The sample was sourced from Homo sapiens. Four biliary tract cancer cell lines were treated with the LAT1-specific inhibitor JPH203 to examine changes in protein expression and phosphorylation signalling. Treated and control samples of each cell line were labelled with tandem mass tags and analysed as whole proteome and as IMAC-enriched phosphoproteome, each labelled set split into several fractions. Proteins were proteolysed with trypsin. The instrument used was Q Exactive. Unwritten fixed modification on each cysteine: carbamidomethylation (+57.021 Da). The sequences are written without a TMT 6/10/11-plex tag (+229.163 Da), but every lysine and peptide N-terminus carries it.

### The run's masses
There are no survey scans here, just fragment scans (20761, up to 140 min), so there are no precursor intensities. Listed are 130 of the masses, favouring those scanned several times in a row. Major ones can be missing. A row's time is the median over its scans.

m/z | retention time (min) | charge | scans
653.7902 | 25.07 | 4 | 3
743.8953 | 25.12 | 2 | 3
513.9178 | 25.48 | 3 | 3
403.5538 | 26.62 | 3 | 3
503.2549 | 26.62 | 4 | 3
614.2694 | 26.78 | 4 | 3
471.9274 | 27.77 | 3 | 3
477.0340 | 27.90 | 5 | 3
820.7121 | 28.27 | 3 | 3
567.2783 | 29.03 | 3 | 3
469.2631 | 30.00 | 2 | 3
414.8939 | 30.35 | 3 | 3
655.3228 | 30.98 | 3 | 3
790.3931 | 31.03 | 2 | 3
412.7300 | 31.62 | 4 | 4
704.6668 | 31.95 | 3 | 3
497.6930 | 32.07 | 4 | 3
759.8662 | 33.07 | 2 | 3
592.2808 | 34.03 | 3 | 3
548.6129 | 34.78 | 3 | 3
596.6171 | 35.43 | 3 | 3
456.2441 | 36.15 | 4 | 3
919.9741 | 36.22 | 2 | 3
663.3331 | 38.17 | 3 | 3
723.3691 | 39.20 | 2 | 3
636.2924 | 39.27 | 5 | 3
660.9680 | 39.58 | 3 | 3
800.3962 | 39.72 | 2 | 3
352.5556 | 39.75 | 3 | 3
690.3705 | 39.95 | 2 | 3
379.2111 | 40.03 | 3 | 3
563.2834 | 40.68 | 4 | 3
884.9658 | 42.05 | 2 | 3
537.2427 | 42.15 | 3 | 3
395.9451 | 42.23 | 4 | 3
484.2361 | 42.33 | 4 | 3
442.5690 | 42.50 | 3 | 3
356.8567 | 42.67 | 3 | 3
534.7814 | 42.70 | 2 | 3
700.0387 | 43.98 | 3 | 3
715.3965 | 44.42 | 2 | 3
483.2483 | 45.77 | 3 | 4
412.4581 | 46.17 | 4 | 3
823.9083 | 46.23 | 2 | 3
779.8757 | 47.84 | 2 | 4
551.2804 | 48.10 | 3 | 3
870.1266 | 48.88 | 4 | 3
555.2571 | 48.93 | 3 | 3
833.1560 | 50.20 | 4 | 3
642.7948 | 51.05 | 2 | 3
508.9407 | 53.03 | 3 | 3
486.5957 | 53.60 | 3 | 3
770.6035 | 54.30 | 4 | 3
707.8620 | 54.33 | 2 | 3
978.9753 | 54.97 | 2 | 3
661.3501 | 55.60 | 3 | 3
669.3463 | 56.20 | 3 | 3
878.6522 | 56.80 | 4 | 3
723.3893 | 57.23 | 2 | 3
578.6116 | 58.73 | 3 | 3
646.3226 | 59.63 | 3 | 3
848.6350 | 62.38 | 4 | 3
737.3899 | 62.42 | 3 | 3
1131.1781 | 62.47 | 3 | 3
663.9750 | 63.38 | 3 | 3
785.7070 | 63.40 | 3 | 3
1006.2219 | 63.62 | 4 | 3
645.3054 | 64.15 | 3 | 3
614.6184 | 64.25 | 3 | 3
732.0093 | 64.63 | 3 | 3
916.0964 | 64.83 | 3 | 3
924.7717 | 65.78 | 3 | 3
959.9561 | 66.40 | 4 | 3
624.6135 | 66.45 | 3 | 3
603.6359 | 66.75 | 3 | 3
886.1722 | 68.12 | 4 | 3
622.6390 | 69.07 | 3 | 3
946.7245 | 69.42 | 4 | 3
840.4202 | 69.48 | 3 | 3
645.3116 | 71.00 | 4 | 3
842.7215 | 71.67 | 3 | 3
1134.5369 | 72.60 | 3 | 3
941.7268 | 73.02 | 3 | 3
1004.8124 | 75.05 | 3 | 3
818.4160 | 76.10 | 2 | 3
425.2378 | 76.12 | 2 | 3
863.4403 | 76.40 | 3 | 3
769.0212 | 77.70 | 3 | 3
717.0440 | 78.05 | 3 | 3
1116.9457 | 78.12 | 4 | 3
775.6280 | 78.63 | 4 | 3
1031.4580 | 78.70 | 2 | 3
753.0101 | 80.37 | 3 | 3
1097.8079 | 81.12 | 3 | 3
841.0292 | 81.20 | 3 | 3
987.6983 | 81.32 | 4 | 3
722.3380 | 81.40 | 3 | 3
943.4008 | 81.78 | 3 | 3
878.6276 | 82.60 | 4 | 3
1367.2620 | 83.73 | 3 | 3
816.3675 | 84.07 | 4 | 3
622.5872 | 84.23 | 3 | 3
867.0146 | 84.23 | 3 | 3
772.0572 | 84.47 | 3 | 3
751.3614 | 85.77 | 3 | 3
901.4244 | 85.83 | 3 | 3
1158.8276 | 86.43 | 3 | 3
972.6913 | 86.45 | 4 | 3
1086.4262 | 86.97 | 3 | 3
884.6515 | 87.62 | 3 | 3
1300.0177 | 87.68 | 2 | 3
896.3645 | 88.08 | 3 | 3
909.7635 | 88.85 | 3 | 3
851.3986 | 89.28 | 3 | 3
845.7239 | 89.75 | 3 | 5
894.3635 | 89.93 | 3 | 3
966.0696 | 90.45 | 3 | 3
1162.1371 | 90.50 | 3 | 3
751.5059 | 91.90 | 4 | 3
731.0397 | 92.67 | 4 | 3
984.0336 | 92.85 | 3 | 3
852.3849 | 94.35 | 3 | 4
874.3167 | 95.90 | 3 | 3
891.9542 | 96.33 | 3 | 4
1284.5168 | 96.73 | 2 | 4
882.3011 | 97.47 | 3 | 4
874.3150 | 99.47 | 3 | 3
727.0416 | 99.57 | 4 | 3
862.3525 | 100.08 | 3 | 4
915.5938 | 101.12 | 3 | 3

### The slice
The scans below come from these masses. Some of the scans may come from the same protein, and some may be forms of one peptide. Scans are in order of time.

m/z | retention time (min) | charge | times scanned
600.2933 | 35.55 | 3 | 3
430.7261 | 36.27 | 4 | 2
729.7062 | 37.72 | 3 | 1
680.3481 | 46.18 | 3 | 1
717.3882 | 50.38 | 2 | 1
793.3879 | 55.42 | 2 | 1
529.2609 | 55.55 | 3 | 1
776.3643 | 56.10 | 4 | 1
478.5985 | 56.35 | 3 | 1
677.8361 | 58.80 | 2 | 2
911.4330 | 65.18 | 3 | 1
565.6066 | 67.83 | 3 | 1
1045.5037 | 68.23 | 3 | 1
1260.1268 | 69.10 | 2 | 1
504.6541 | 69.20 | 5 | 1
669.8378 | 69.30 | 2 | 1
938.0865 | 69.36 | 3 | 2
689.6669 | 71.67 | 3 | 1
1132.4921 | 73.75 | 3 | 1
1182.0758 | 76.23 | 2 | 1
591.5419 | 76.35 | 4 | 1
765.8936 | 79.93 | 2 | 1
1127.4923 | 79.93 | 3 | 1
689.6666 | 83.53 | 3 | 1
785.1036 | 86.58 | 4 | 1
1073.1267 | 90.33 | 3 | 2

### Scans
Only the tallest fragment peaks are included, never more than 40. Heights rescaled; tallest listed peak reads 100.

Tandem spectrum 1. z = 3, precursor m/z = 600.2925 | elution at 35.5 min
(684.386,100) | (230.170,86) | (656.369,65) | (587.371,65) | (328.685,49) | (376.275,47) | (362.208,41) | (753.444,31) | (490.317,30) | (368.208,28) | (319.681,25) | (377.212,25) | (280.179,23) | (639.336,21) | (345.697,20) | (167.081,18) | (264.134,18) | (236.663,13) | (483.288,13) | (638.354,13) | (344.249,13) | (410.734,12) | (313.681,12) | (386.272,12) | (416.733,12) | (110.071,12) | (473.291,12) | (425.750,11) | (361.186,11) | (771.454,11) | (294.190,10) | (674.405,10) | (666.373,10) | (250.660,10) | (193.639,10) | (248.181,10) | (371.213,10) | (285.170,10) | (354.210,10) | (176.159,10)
Labelled peaks:
b1^2: 193.639
intact tag: 230.170
b2^2: 250.660
b3-18^2: 285.170
y3^2: 294.190
b4-98^2: 328.685
y1: 376.275
b5-98^2: 377.212
b1: 386.272
y6-98^2: 425.750
y2-17: 473.291
b2-17: 483.288
y2: 490.317
y3: 587.371
b4-98: 656.369
y5-98: 753.444
Top hit: RNSS(+79.97)PPPS(+79.97)PNK
Probability: 0.60
Alternatives: RNS(+79.97)SPPPS(+79.97)PNK (0.35)
These differ only in where the modification sits.
From: Plasma membrane calcium-transporting ATPase 1 (ATP2B1, P20020)

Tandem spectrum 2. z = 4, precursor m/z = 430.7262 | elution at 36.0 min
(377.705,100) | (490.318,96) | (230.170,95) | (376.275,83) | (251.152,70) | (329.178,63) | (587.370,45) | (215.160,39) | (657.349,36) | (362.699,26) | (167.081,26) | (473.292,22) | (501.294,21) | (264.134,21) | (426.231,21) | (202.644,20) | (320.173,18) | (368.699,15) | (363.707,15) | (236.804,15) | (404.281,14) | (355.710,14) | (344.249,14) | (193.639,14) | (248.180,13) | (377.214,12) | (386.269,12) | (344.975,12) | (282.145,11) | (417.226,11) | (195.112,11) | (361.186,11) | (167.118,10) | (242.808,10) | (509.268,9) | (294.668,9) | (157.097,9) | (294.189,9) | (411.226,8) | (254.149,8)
Labelled peaks:
int. PP-28: 167.118
b1^2: 193.639
int. PP: 195.112
intact tag: 230.170
b2^2: 251.152
int. SPP-18: 264.134
int. SPP: 282.145
y3^2: 294.189
b4-98^2: 329.178
y1: 376.275
b5-98^2: 377.705
b1: 386.269
y2-17: 473.292
y2: 490.318
b2: 501.294
y3: 587.370
b4-98: 657.349
Top hit: RN(+0.98)S(+79.97)SPPPSPNK
Probability: 0.35
From: Plasma membrane calcium-transporting ATPase 1 (ATP2B1, P20020), if the peptide is right

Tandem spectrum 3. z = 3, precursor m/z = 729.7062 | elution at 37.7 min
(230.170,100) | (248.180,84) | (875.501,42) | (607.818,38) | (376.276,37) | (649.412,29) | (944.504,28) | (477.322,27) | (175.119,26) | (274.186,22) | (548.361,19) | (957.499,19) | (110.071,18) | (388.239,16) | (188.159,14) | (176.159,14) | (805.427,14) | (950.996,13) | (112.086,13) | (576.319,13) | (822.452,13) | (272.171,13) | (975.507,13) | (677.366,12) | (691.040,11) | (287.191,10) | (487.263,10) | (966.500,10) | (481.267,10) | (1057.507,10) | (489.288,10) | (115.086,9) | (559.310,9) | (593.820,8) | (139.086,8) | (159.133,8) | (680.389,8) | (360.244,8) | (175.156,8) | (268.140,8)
Labelled peaks: none made
Top hit: unidentified

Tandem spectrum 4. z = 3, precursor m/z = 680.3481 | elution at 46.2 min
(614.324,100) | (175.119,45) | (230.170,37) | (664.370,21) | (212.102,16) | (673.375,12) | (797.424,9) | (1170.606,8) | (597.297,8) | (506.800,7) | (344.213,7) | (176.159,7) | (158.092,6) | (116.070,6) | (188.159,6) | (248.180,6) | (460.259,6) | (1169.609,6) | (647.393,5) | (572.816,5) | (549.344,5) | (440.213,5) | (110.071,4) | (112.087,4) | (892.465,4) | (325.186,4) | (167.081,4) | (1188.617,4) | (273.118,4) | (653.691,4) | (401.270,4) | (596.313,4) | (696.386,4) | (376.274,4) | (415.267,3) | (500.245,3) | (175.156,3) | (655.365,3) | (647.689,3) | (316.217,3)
Labelled peaks:
R-17 immonium: 112.087
y1-17: 158.092
y1: 175.119
int. PN: 212.102
intact tag: 230.170
y2-17: 273.118
a1: 316.217
int. PNI: 325.186
b1: 344.213
b3^2: 415.267
int. DPNI: 440.213
y4-17: 500.245
b5-98^2: 506.800
y5-18: 596.313
y5-17: 597.297
y5: 614.324
parent-98^3: 647.689
b8-98^2: 664.370
Top hit: NQKNS(+79.97)LSDPNIDR
Probability: 0.80
Alternatives: NQKNSLS(+79.97)DPNIDR (0.10)
These differ only in where the modification sits.
From: Rho GTPase-activating protein 35 (ARHGAP35, Q9NRY4)

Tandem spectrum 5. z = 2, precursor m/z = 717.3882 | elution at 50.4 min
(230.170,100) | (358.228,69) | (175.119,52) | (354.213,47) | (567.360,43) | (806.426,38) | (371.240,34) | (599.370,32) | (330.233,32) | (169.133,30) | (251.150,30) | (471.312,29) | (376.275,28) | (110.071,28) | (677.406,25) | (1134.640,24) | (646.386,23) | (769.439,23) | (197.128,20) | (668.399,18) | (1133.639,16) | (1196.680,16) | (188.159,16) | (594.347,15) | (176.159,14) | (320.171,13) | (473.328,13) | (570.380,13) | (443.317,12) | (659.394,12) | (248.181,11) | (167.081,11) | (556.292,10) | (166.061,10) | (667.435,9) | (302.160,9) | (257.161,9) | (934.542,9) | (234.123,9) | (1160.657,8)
Labelled peaks:
int. PV-28: 169.133
y1: 175.119
int. PV: 197.128
intact tag: 230.170
y2-17: 257.161
a1: 330.233
y3-17: 354.213
b1: 358.228
y3: 371.240
a2: 443.317
b2: 471.312
y5: 567.360
b3: 599.370
parent-98^2: 668.399
b5-98: 769.439
Top hit: QIQTS(+79.97)PVPVR
Probability: 0.90
Alternatives: QIQT(+79.97)SPVPVR (0.10)
These differ only in where the modification sits.
From: Serine/threonine-protein kinase LATS2 (LATS2, Q9NRM7)

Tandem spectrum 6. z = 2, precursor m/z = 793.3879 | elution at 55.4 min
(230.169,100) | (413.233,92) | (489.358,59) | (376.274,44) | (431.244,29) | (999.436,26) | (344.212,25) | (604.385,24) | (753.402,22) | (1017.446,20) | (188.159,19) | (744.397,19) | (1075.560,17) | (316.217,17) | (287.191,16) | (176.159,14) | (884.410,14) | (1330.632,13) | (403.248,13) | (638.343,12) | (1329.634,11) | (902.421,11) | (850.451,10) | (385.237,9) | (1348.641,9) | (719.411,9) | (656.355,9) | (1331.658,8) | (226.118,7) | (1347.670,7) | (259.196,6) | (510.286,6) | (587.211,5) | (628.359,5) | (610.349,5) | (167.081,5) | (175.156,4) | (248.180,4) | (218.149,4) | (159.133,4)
Labelled peaks:
int. PQ: 226.118
intact tag: 230.169
a1: 259.196
b1: 287.191
a2: 316.217
b2: 344.212
y1: 376.274
b3-98: 413.233
y2: 489.358
b4-98: 510.286
int. PQMDD: 587.211
y3: 604.385
b5-98: 638.343
y4: 719.411
parent-98^2: 744.397
y5: 850.451
b7-98: 884.410
b8-98: 999.436
y7: 1075.560
Top hit: GGS(+79.97)PQMDDIK
Probability: 0.99
From: Translation initiation factor eIF2B subunit epsilon (EIF2B5, Q13144)

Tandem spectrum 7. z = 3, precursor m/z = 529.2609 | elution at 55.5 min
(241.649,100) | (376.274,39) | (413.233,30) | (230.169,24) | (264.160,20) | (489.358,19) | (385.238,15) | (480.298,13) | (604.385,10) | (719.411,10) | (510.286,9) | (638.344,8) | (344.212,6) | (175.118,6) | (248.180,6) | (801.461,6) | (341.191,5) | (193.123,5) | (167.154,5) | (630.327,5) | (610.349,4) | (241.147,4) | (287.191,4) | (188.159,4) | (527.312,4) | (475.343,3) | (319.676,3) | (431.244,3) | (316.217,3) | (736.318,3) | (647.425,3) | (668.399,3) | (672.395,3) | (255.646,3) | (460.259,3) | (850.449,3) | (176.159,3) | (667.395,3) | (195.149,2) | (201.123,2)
The same neutral mass as scan 6, in a different charge state and at about the same time. Shared peaks include scan 6's b1, b2, y1, y2, y3, y4 and y5.
Labelled peaks:
intact tag: 230.169
b1: 287.191
a2: 316.217
b2: 344.212
y1: 376.274
b3-98: 413.233
y2: 489.358
b4-98: 510.286
y3: 604.385
b5-98: 638.344
y4: 719.411
b5: 736.318
y5: 850.449
Top hit: GGS(+79.97)PQMDDIK
Probability: 0.99
From: Translation initiation factor eIF2B subunit epsilon (EIF2B5, Q13144)

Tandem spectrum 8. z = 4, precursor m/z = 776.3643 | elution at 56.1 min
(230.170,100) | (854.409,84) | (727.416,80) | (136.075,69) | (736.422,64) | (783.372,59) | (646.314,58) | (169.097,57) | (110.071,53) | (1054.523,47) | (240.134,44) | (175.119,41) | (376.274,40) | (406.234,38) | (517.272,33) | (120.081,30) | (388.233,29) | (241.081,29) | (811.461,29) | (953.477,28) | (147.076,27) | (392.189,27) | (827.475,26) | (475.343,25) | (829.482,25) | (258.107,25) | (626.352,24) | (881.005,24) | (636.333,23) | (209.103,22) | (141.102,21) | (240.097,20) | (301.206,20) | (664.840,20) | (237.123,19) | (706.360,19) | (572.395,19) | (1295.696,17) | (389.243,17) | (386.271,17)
Labelled peaks:
H immonium: 110.071
F immonium: 120.081
Y immonium: 136.075
int. AP-28: 141.102
int. AP: 169.097
y1: 175.119
int. AH: 209.103
intact tag: 230.170
int. QE-18: 240.097
int. QE: 258.107
b1: 386.271
y3: 388.233
y6^2: 392.189
b6-98^2: 406.234
y4: 517.272
b10-98^2: 636.333
y5: 646.314
b11-98^2: 664.840
y6: 783.372
b6-98: 811.461
y7: 854.409
y8: 953.477
y9: 1054.523
Top hit: RAPSTS(+79.97)PSFEGTQETYTVAHEENVR
Probability: 0.65
Alternatives: RAPST(+79.97)SPSFEGTQETYTVAHEENVR (0.15); RAPS(+79.97)TSPSFEGTQETYTVAHEENVR (0.15)
These differ only in where the modification sits.
From: MAPK regulated corepressor interacting protein 2 (MCRIP2, Q9BUT9)

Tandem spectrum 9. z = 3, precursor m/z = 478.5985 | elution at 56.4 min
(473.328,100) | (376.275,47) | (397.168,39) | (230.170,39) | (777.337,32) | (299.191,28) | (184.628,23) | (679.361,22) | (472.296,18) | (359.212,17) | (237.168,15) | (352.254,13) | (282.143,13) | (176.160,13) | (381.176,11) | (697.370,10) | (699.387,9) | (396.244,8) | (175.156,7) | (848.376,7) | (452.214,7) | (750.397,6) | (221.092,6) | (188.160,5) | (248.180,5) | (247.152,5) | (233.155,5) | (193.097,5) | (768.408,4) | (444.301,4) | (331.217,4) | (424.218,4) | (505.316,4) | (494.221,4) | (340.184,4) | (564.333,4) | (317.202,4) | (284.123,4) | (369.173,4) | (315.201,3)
Labelled peaks:
intact tag: 230.170
y2^2: 237.168
int. PAD: 284.123
a1: 369.173
y1: 376.275
int. PPAD: 381.176
b2-98: 396.244
b1: 397.168
int. PPADA: 452.214
y2: 473.328
b2: 494.221
b4-98: 564.333
b5-98: 679.361
b6-98: 750.397
b5: 777.337
b6: 848.376
Top hit: S(+79.97)PPADAIPK
Probability: 0.99
From: Regulator of chromosome condensation (RCC1, P18754)

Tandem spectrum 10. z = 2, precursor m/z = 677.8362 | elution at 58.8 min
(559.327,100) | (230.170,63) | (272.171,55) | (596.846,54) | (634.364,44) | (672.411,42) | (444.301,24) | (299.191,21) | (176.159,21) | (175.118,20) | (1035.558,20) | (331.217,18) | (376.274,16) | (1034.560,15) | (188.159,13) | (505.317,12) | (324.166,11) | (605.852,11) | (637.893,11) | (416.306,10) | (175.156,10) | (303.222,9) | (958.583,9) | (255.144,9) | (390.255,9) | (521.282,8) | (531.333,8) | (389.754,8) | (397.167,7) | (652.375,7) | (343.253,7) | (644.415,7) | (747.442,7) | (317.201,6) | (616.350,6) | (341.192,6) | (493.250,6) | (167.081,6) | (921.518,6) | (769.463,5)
Labelled peaks:
y1: 175.118
intact tag: 230.170
y2-17: 255.144
y2: 272.171
a1: 303.222
b1: 331.217
y3-98: 341.192
a2: 416.306
b2: 444.301
a3: 531.333
b3: 559.327
a4: 644.415
b4: 672.411
b5: 769.463
Top hit: TIDLPM(+15.99)S(+79.97)PR
Probability: 0.99
From: Signal transducer and activator of transcription 3 (STAT3, P40763)

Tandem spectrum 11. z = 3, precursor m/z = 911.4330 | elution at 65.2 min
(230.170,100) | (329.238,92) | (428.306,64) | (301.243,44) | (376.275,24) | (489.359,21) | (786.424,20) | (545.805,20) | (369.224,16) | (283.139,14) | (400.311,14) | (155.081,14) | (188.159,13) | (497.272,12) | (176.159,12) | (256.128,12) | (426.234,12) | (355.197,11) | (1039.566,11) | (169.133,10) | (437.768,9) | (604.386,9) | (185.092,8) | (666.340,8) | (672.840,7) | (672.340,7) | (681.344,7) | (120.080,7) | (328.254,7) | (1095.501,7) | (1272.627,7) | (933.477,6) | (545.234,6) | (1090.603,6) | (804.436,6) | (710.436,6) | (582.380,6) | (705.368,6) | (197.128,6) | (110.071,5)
Labelled peaks:
F immonium: 120.080
int. PG: 155.081
int. VP-28: 169.133
int. VP: 197.128
intact tag: 230.170
int. PGQ: 283.139
a1: 301.243
b1: 329.238
y1: 376.275
a2: 400.311
b2: 428.306
y5^2: 437.768
y2: 489.359
int. PGQFD: 545.234
y7^2: 545.805
b4: 582.380
y3: 604.386
y10-98^2: 681.344
b5: 710.436
y7: 1090.603
Top hit: VVPGQFDDADS(+79.97)SDSENRDLK
Probability: 0.60
Alternatives: VVPGQFDDADSS(+79.97)DSENRDLK (0.40)
These differ only in where the modification sits.
From: Serine/threonine-protein kinase RIO1 (RIOK1, Q9BRS2)

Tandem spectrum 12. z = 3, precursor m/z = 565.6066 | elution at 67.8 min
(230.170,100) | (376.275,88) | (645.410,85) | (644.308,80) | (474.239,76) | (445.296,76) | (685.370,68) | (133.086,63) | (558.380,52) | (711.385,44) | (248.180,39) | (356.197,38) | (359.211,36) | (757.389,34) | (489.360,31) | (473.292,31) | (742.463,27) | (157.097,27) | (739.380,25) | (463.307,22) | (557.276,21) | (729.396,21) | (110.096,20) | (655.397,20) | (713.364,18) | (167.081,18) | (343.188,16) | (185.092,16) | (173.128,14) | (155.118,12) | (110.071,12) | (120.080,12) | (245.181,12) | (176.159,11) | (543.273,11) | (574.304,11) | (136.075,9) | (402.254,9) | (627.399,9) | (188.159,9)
Labelled peaks:
int. PS-28: 157.097
int. PS-18: 167.081
int. PS: 185.092
intact tag: 230.170
b1: 359.211
y1: 376.275
y2-98: 445.296
b2: 474.239
y2: 543.273
b3-18: 557.276
y3-98: 558.380
b4-98: 644.308
y4-98: 645.410
y5-98: 742.463
b5-98: 757.389
Top hit: EDTS(+79.97)LPSLS(+79.97)K
Probability: 0.50
Alternatives: EDT(+79.97)SLPSLS(+79.97)K (0.45)
These differ only in where the modification sits.
From: Rho GTPase-activating protein 35 (ARHGAP35, Q9NRY4)

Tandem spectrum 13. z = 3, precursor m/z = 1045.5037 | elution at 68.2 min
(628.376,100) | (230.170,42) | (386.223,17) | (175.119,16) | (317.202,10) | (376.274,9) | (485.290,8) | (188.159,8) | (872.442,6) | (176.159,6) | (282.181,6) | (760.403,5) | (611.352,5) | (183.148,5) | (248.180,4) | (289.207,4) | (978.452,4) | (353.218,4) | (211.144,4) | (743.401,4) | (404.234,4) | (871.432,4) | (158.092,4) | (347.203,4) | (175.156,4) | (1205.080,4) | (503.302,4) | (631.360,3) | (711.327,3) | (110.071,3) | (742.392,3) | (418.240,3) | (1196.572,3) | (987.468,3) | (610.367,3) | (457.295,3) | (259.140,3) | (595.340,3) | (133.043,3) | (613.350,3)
Labelled peaks:
C(cam) immonium: 133.043
y1-17: 158.092
y1: 175.119
int. PL-28: 183.148
int. PL: 211.144
intact tag: 230.170
y2-17: 259.140
int. PLA: 282.181
a1: 289.207
b1: 317.202
y3: 347.203
int. PLAA: 353.218
b2-18: 386.223
b2: 404.234
y4: 418.240
b3-18: 485.290
b3: 503.302
y6-18: 610.367
y6-17: 611.352
b4-18: 613.350
y6: 628.376
b4: 631.360
b5-18: 742.392
y7: 743.401
b5: 760.403
b6-18: 871.432
y8: 872.442
y9: 987.468
b18-98^2: 1205.080
Top hit: SSVQEECVS(+79.97)TISSSKDEDPLAATR
Probability: 0.20
Alternatives: SSVQEECVSTISS(+79.97)SKDEDPLAATR (0.20); SSVQEECVSTIS(+79.97)SSKDEDPLAATR (0.20); SSVQEECVSTISSS(+79.97)KDEDPLAATR (0.15)
These differ only in where the modification sits.
From: tRNA methyltransferase 10 homolog C (TRMT10C, Q7L0Y3), if the peptide is right

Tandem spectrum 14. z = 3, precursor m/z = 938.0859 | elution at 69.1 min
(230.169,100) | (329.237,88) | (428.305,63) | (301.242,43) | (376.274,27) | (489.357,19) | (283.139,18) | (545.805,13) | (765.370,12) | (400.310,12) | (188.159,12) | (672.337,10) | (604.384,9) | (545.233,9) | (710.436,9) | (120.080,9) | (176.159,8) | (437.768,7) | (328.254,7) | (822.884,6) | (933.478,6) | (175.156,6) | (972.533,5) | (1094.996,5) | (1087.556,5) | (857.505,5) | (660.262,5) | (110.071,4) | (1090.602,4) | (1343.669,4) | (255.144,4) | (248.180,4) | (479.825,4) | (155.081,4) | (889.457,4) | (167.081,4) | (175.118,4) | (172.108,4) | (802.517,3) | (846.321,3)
Labelled peaks:
F immonium: 120.080
int. PG: 155.081
intact tag: 230.169
int. PGQ: 283.139
a1: 301.242
b1: 329.237
y1: 376.274
a2: 400.310
b2: 428.305
y5^2: 437.768
y2: 489.357
int. PGQFD: 545.233
y7^2: 545.805
y3: 604.384
int. PGQFDD: 660.262
b5: 710.436
b6: 857.505
b7: 972.533
b8: 1087.556
y7: 1090.602
Top hit: VVPGQFDDADS(+79.97)S(+79.97)DSENRDLK
Probability: 0.98
From: Serine/threonine-protein kinase RIO1 (RIOK1, Q9BRS2)

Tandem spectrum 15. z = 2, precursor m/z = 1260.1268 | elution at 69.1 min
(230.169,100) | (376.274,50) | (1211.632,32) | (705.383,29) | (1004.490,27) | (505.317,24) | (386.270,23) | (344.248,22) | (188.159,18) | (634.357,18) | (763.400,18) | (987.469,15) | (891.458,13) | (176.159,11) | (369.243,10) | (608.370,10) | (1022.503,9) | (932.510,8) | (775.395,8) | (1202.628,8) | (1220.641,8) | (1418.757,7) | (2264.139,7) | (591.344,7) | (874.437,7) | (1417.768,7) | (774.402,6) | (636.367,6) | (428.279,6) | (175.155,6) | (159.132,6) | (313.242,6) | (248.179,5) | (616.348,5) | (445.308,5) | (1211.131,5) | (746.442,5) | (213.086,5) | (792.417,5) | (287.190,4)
Labelled peaks:
int. PD: 213.086
intact tag: 230.169
y1: 376.274
b1: 386.270
a2: 445.308
y2: 505.317
a3: 608.370
y3-18: 616.348
y3: 634.357
b3: 636.367
b4-18: 705.383
y4: 763.400
b5-98: 792.417
y5-17: 874.437
y5: 891.458
b7-98: 1004.490
parent-98^2: 1211.131
y10: 1417.768
Top hit: RSYSS(+79.97)PDITQAIQEEEK
Probability: 0.60
Alternatives: RSYS(+79.97)SPDITQAIQEEEK (0.30)
These differ only in where the modification sits.
From: Ubiquitin carboxyl-terminal hydrolase 8 (USP8, P40818)

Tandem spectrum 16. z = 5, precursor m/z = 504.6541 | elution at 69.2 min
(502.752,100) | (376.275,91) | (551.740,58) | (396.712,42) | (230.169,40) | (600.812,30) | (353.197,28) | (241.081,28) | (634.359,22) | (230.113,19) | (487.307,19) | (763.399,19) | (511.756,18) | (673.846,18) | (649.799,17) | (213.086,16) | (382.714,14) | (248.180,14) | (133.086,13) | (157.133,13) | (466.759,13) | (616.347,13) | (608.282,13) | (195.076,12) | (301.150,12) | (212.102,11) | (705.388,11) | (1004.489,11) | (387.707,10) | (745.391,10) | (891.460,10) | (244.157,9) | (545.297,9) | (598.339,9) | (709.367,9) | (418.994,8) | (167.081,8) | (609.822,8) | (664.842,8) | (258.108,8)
Labelled peaks:
int. TQ-18: 212.102
int. PD: 213.086
int. TQ: 230.113
intact tag: 230.169
y2-18^2: 244.157
int. QE: 258.108
int. TQA: 301.150
b4-98^2: 353.197
y1: 376.275
b5-98^2: 396.712
y2-18: 487.307
b7-98^2: 502.752
b7^2: 551.740
b8^2: 608.282
b9-98^2: 609.822
y3-18: 616.347
y3: 634.359
b9-18^2: 649.799
b10-98^2: 673.846
b4-98: 705.388
b11-98^2: 709.367
y4-18: 745.391
y4: 763.399
y5: 891.460
b7-98: 1004.489
Top hit: RSYS(+79.97)SPDITQAIQEEEK
Probability: 0.65
Alternatives: RSYSS(+79.97)PDITQAIQEEEK (0.20); RS(+79.97)YSSPDITQAIQEEEK (0.10)
These differ only in where the modification sits.
From: Ubiquitin carboxyl-terminal hydrolase 8 (USP8, P40818)

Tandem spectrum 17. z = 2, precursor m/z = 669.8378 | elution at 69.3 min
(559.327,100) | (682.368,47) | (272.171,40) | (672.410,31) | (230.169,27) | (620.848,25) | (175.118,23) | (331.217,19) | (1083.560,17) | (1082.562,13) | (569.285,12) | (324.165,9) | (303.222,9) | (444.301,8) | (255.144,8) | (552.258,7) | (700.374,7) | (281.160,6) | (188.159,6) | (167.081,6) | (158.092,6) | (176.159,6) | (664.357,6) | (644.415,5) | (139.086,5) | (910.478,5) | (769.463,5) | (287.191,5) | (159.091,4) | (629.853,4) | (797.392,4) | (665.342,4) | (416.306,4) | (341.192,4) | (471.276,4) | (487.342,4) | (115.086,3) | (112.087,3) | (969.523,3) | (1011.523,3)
Relative to scan 10, the neutral mass is about 16.00 Da lighter. The peaks in common include that scan's b1, b2, b3, b4, b5, y1 and y2.
Labelled peaks:
R-17 immonium: 112.087
y1-17: 158.092
y1: 175.118
intact tag: 230.169
y2-17: 255.144
y2: 272.171
a1: 303.222
b1: 331.217
y3-98: 341.192
a2: 416.306
b2: 444.301
b3: 559.327
y5-98: 569.285
parent-98^2: 620.848
a4: 644.415
b4: 672.410
y6-98: 682.368
b5: 769.463
y7-98: 797.392
y8-98: 910.478
b7-98: 969.523
Top hit: TIDLPMS(+79.97)PR
Probability: 0.99
From: Signal transducer and activator of transcription 3 (STAT3, P40763)

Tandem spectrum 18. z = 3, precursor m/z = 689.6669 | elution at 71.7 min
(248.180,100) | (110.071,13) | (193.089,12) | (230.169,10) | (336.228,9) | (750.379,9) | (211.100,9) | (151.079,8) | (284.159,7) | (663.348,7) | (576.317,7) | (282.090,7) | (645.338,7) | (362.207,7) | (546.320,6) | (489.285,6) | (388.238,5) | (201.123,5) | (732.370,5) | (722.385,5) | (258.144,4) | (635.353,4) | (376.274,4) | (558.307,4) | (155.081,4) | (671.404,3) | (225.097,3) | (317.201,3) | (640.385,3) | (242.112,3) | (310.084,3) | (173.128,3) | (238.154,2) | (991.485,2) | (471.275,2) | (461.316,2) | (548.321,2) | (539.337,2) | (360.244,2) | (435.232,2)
Labelled peaks:
H immonium: 110.071
y2-98: 201.123
intact tag: 230.169
int. SPG: 242.112
b1: 317.201
a2: 360.244
b2: 388.238
int. SPLH: 435.232
b3-18: 471.275
b3: 489.285
a4: 548.321
b4-18: 558.307
b4: 576.317
a5: 635.353
b5-18: 645.338
b5: 663.348
a6: 722.385
b6-18: 732.370
b6: 750.379
b9: 991.485
Top hit: SATSSSPGSPLHSLETS(+79.97)L
Probability: 0.45
Alternatives: SATSSSPGSPLHS(+79.97)LETSL (0.25); SATSSSPGSPLHSLET(+79.97)SL (0.15)
These differ only in where the modification sits.
From: Plasma membrane calcium-transporting ATPase 1 (ATP2B1, P20020) (or a close relative)

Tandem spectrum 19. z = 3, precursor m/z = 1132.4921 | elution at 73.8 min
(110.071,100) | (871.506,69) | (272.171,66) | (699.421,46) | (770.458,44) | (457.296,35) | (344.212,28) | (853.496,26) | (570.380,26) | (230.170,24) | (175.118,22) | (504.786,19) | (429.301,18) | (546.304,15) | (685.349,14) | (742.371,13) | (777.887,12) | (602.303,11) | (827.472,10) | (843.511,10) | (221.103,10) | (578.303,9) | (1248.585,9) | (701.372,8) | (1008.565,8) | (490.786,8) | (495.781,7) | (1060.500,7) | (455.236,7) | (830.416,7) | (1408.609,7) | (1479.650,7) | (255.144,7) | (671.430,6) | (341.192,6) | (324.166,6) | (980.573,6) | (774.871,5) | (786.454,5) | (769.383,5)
Labelled peaks:
H immonium: 110.071
y1: 175.118
intact tag: 230.170
y2-17: 255.144
y2: 272.171
y3-98: 341.192
b1: 344.212
a2: 429.301
y4-98: 455.236
b2: 457.296
b7-18^2: 495.781
b7^2: 504.786
b3: 570.380
b8^2: 578.303
y5-98: 602.303
a4: 671.430
b4: 699.421
y6-98: 701.372
b5: 770.458
y7-98: 830.416
a6: 843.511
b6-18: 853.496
b6: 871.506
a7: 980.573
b7: 1008.565
y9-98: 1060.500
y11-98: 1248.585
y12-98: 1408.609
y13-98: 1479.650
Top hit: NIIEATHM(+15.99)YDNAAEACSTTEEVFNS(+79.97)PR
Probability: 0.99
From: Rho GTPase-activating protein 35 (ARHGAP35, Q9NRY4)

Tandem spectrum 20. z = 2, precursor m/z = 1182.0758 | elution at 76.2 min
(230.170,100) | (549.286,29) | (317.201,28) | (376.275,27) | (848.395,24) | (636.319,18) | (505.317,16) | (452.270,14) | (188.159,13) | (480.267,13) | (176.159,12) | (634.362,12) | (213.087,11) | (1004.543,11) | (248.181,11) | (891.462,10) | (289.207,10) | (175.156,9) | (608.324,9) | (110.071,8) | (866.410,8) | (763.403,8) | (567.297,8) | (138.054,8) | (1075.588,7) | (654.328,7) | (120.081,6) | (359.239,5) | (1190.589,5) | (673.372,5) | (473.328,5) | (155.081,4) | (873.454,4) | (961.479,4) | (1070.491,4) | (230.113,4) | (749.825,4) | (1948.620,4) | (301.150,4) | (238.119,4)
Labelled peaks:
int. PD: 213.087
intact tag: 230.170
a1: 289.207
b1: 317.201
y1: 376.275
a2: 452.270
b2: 480.267
y2: 505.317
b3-18: 549.286
b3: 567.297
y3: 634.362
b4-18: 636.319
b4: 654.328
y4: 763.403
b6-18: 848.395
b6: 866.410
y5-18: 873.454
y5: 891.462
b7-18: 961.479
y6: 1004.543
y7: 1075.588
b9-98: 1190.589
Top hit: SYSSPDIT(+79.97)QAIQEEEK
Probability: 0.75
Alternatives: SYSS(+79.97)PDITQAIQEEEK (0.20)
These differ only in where the modification sits.
From: Ubiquitin carboxyl-terminal hydrolase 8 (USP8, P40818)

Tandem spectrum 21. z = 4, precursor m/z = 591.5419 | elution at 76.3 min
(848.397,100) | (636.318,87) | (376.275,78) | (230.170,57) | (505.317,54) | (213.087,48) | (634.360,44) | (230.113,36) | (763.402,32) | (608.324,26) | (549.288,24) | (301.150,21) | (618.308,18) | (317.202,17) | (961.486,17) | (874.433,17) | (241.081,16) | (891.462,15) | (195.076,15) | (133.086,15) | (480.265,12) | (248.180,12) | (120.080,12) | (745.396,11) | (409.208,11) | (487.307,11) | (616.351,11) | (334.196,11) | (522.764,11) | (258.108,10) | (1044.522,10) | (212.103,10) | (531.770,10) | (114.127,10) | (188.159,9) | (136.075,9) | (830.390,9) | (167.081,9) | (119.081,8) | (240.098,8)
Labelled peaks:
Y immonium: 136.075
int. TQ-18: 212.103
int. PD: 213.087
int. TQ: 230.113
intact tag: 230.170
int. QE-18: 240.098
int. QE: 258.108
int. TQA: 301.150
b1: 317.202
y1: 376.275
b2: 480.265
y2-18: 487.307
y2: 505.317
b3-98: 549.288
y3-18: 616.351
y3: 634.360
b4-98: 636.318
y4-18: 745.396
y4: 763.402
b6-98: 848.397
y5-17: 874.433
y5: 891.462
b7-98: 961.486
Top hit: SYS(+79.97)SPDITQAIQEEEK
Probability: 0.55
Alternatives: SYSS(+79.97)PDITQAIQEEEK (0.45)
These differ only in where the modification sits.
From: Ubiquitin carboxyl-terminal hydrolase 8 (USP8, P40818)

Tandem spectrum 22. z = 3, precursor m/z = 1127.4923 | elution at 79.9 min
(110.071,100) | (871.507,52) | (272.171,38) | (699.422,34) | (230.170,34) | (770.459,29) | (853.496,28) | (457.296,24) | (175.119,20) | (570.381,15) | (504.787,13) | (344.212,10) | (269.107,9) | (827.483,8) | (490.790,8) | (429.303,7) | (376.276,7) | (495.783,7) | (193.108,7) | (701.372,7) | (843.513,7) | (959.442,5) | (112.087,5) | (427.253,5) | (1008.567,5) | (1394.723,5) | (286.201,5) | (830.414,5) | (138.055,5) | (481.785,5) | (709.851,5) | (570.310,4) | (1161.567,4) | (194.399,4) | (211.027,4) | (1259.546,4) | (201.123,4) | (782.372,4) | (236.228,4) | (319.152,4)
Labelled peaks:
H immonium: 110.071
R-17 immonium: 112.087
y1: 175.119
intact tag: 230.170
int. HM: 269.107
y2: 272.171
b1: 344.212
int. IIEA: 427.253
a2: 429.303
b2: 457.296
b7-18^2: 495.783
b7^2: 504.787
b8^2: 570.310
b3: 570.381
b4: 699.422
y6-98: 701.372
b5: 770.459
y7-98: 830.414
a6: 843.513
b6-18: 853.496
b6: 871.507
b7: 1008.567
Top hit: NIIEATHMYDNAAEACSTTEEVFNS(+79.97)PR selected as M+1
Probability: 0.99
From: Rho GTPase-activating protein 35 (ARHGAP35, Q9NRY4)

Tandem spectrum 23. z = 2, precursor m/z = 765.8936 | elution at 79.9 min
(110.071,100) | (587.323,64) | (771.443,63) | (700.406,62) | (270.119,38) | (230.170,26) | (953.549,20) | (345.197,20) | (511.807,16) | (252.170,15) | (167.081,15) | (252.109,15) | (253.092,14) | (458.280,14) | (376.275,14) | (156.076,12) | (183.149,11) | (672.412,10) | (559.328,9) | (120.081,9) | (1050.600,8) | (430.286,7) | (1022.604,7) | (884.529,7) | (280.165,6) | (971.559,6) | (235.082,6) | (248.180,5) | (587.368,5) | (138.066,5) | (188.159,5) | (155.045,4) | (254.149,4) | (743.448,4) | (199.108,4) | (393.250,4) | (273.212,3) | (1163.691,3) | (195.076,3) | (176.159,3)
Labelled peaks:
H immonium: 110.071
intact tag: 230.170
y2-18: 252.109
y2-17: 253.092
y2: 270.119
b1: 345.197
a2: 430.286
b2: 458.280
a3: 559.328
b3: 587.323
a4: 672.412
b4: 700.406
a5: 743.448
b5: 771.443
b6: 884.529
b7-98: 953.549
b8-98: 1050.600
b9-98: 1163.691
Top hit: DLELALS(+79.97)PIHN
Probability: 0.99
From: Serine/threonine-protein kinase greatwall (MASTL, Q96GX5)

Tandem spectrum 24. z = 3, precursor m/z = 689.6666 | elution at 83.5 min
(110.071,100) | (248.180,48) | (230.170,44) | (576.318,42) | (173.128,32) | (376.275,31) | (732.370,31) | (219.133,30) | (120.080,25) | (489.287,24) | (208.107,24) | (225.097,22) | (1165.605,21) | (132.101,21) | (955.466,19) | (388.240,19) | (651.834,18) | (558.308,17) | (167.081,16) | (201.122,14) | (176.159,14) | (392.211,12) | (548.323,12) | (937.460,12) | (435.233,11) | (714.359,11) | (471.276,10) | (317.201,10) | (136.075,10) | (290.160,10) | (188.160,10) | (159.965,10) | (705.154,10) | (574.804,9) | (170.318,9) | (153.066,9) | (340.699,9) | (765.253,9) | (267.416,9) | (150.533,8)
Labelled peaks:
H immonium: 110.071
y1: 132.101
y2-18: 201.122
y2: 219.133
intact tag: 230.170
b1: 317.201
b2: 388.240
int. SPLH: 435.233
b3-18: 471.276
b3: 489.287
a4: 548.323
b4-18: 558.308
b4: 576.318
b6-98: 732.370
Top hit: SATSSS(+79.97)PGSPLHSLETSL
Probability: 0.50
Alternatives: SATSSSPGS(+79.97)PLHSLETSL (0.20); SATSS(+79.97)SPGSPLHSLETSL (0.15)
These differ only in where the modification sits.
From: Plasma membrane calcium-transporting ATPase 1 (ATP2B1, P20020) (or a close relative)

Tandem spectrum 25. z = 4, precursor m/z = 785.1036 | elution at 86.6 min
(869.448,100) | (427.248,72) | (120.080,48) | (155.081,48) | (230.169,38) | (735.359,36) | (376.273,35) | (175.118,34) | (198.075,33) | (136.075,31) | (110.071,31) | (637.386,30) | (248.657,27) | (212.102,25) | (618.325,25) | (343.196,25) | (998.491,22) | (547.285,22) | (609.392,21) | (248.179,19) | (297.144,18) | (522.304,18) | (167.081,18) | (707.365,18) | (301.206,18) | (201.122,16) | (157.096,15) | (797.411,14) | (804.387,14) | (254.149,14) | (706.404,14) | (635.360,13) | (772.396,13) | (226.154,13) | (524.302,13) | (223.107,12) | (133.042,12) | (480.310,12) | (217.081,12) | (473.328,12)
Labelled peaks:
F immonium: 120.080
C(cam) immonium: 133.042
Y immonium: 136.075
y1: 175.118
int. SL: 201.122
int. SE: 217.081
intact tag: 230.169
b1: 301.206
b3-98: 427.248
y4: 522.304
b4-98: 524.302
y9-18^2: 547.285
b5-98: 637.386
a5: 707.365
b5: 735.359
y6: 772.396
b6-98: 797.411
y7: 869.448
y8: 998.491
Top hit: AGS(+79.97)PLCNSNLQDSEEDIEPSYSLFR
Probability: 0.90
From: Rho GTPase-activating protein 35 (ARHGAP35, Q9NRY4)

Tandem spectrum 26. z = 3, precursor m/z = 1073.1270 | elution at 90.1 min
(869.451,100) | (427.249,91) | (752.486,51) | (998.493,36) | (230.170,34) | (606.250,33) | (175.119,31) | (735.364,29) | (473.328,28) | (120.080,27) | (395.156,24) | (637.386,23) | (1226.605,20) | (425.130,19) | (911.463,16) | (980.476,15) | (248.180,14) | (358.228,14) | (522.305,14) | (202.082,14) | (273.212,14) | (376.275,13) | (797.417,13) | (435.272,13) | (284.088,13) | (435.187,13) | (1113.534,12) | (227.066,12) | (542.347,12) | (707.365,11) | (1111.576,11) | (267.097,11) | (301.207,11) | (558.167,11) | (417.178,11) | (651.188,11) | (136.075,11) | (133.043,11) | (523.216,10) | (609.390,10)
Against scan 25, the neutral mass is about 79.97 Da heavier. Shared peaks include that scan's b1, b5, y1, y4, y7 and y8.
Labelled peaks:
F immonium: 120.080
C(cam) immonium: 133.043
Y immonium: 136.075
y1: 175.119
int. NS: 202.082
intact tag: 230.170
a1: 273.212
b1: 301.207
b2: 358.228
b3-98: 427.249
int. PSYS: 435.187
y3: 435.272
y4: 522.305
b5-98: 637.386
a5: 707.365
b5: 735.364
b6-98: 797.417
y7: 869.451
b7-98: 911.463
y8-18: 980.476
y8: 998.493
y9: 1111.576
y10: 1226.605
Top hit: AGS(+79.97)PLCNSNLQDS(+79.97)EEDIEPSYSLFR
Probability: 0.65
Alternatives: AGS(+79.97)PLCNS(+79.97)NLQDSEEDIEPSYSLFR (0.35)
These differ only in where the modification sits.
From: Rho GTPase-activating protein 35 (ARHGAP35, Q9NRY4)

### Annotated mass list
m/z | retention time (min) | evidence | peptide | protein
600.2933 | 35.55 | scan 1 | RNSS(+79.97)PPPS(+79.97)PNK (site uncertain) | ATP2B1
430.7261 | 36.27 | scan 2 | RN(+0.98)S(+79.97)SPPPSPNK (only a guess) | ATP2B1, if the peptide is right
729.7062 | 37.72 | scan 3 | unassigned | -
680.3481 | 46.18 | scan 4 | NQKNS(+79.97)LSDPNIDR (site uncertain) | ARHGAP35
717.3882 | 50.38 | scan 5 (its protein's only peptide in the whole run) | QIQTS(+79.97)PVPVR (site uncertain) | LATS2 (rests on one peptide)
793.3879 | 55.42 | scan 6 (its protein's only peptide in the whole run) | GGS(+79.97)PQMDDIK | EIF2B5 (rests on one peptide)
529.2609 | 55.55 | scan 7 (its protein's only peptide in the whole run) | GGS(+79.97)PQMDDIK | EIF2B5 (rests on one peptide)
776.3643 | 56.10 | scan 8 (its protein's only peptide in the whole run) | RAPSTS(+79.97)PSFEGTQETYTVAHEENVR (site uncertain) | MCRIP2 (rests on one peptide)
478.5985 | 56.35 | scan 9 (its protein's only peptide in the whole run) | S(+79.97)PPADAIPK | RCC1 (rests on one peptide)
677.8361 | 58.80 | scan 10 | TIDLPM(+15.99)S(+79.97)PR | STAT3
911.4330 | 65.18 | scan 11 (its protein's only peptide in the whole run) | VVPGQFDDADS(+79.97)SDSENRDLK (site uncertain) | RIOK1 (rests on one peptide)
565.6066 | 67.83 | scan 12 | EDTS(+79.97)LPSLS(+79.97)K (site uncertain) | ARHGAP35
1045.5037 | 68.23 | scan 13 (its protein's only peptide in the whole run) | SSVQEECVS(+79.97)TISSSKDEDPLAATR (only a guess) | TRMT10C, if the peptide is right (rests on one peptide)
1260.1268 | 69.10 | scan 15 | RSYSS(+79.97)PDITQAIQEEEK (site uncertain) | USP8
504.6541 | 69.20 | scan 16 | RSYS(+79.97)SPDITQAIQEEEK (site uncertain) | USP8
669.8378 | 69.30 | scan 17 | TIDLPMS(+79.97)PR | STAT3
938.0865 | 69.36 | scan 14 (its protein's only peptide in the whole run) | VVPGQFDDADS(+79.97)S(+79.97)DSENRDLK | RIOK1 (rests on one peptide)
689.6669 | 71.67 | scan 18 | SATSSSPGSPLHSLETS(+79.97)L (site uncertain) | ATP2B1 (or a close relative)
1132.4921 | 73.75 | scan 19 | NIIEATHM(+15.99)YDNAAEACSTTEEVFNS(+79.97)PR | ARHGAP35
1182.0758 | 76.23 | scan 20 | SYSSPDIT(+79.97)QAIQEEEK (site uncertain) | USP8
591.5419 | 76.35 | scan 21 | SYS(+79.97)SPDITQAIQEEEK (site uncertain) | USP8
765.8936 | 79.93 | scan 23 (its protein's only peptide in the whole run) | DLELALS(+79.97)PIHN | MASTL (rests on one peptide)
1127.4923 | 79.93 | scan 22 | NIIEATHMYDNAAEACSTTEEVFNS(+79.97)PR selected as M+1 | ARHGAP35
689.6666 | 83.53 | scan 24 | SATSSS(+79.97)PGSPLHSLETSL (site uncertain) | ATP2B1 (or a close relative)
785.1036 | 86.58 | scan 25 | AGS(+79.97)PLCNSNLQDSEEDIEPSYSLFR | ARHGAP35
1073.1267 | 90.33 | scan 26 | AGS(+79.97)PLCNSNLQDS(+79.97)EEDIEPSYSLFR (site uncertain) | ARHGAP35

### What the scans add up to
- Scans 1, 18 and 24: 2 peptides of Plasma membrane calcium-transporting ATPase 1 (ATP2B1, P20020). These scans cover residues 1175-1185 and 1203-1220 of its 1220 residues. 1 of the peptides could also come from a close relative. Scan 2 may belong here too.
- Scans 4, 12, 19, 22, 25 and 26: 4 peptides of Rho GTPase-activating protein 35 (ARHGAP35, Q9NRY4). These scans cover residues 585-597 and 946-1007 of its 1499 residues.
- Scans 15, 16, 20 and 21: 2 peptides of Ubiquitin carboxyl-terminal hydrolase 8 (USP8, P40818). These scans cover residues 715-731 of its 1118 residues.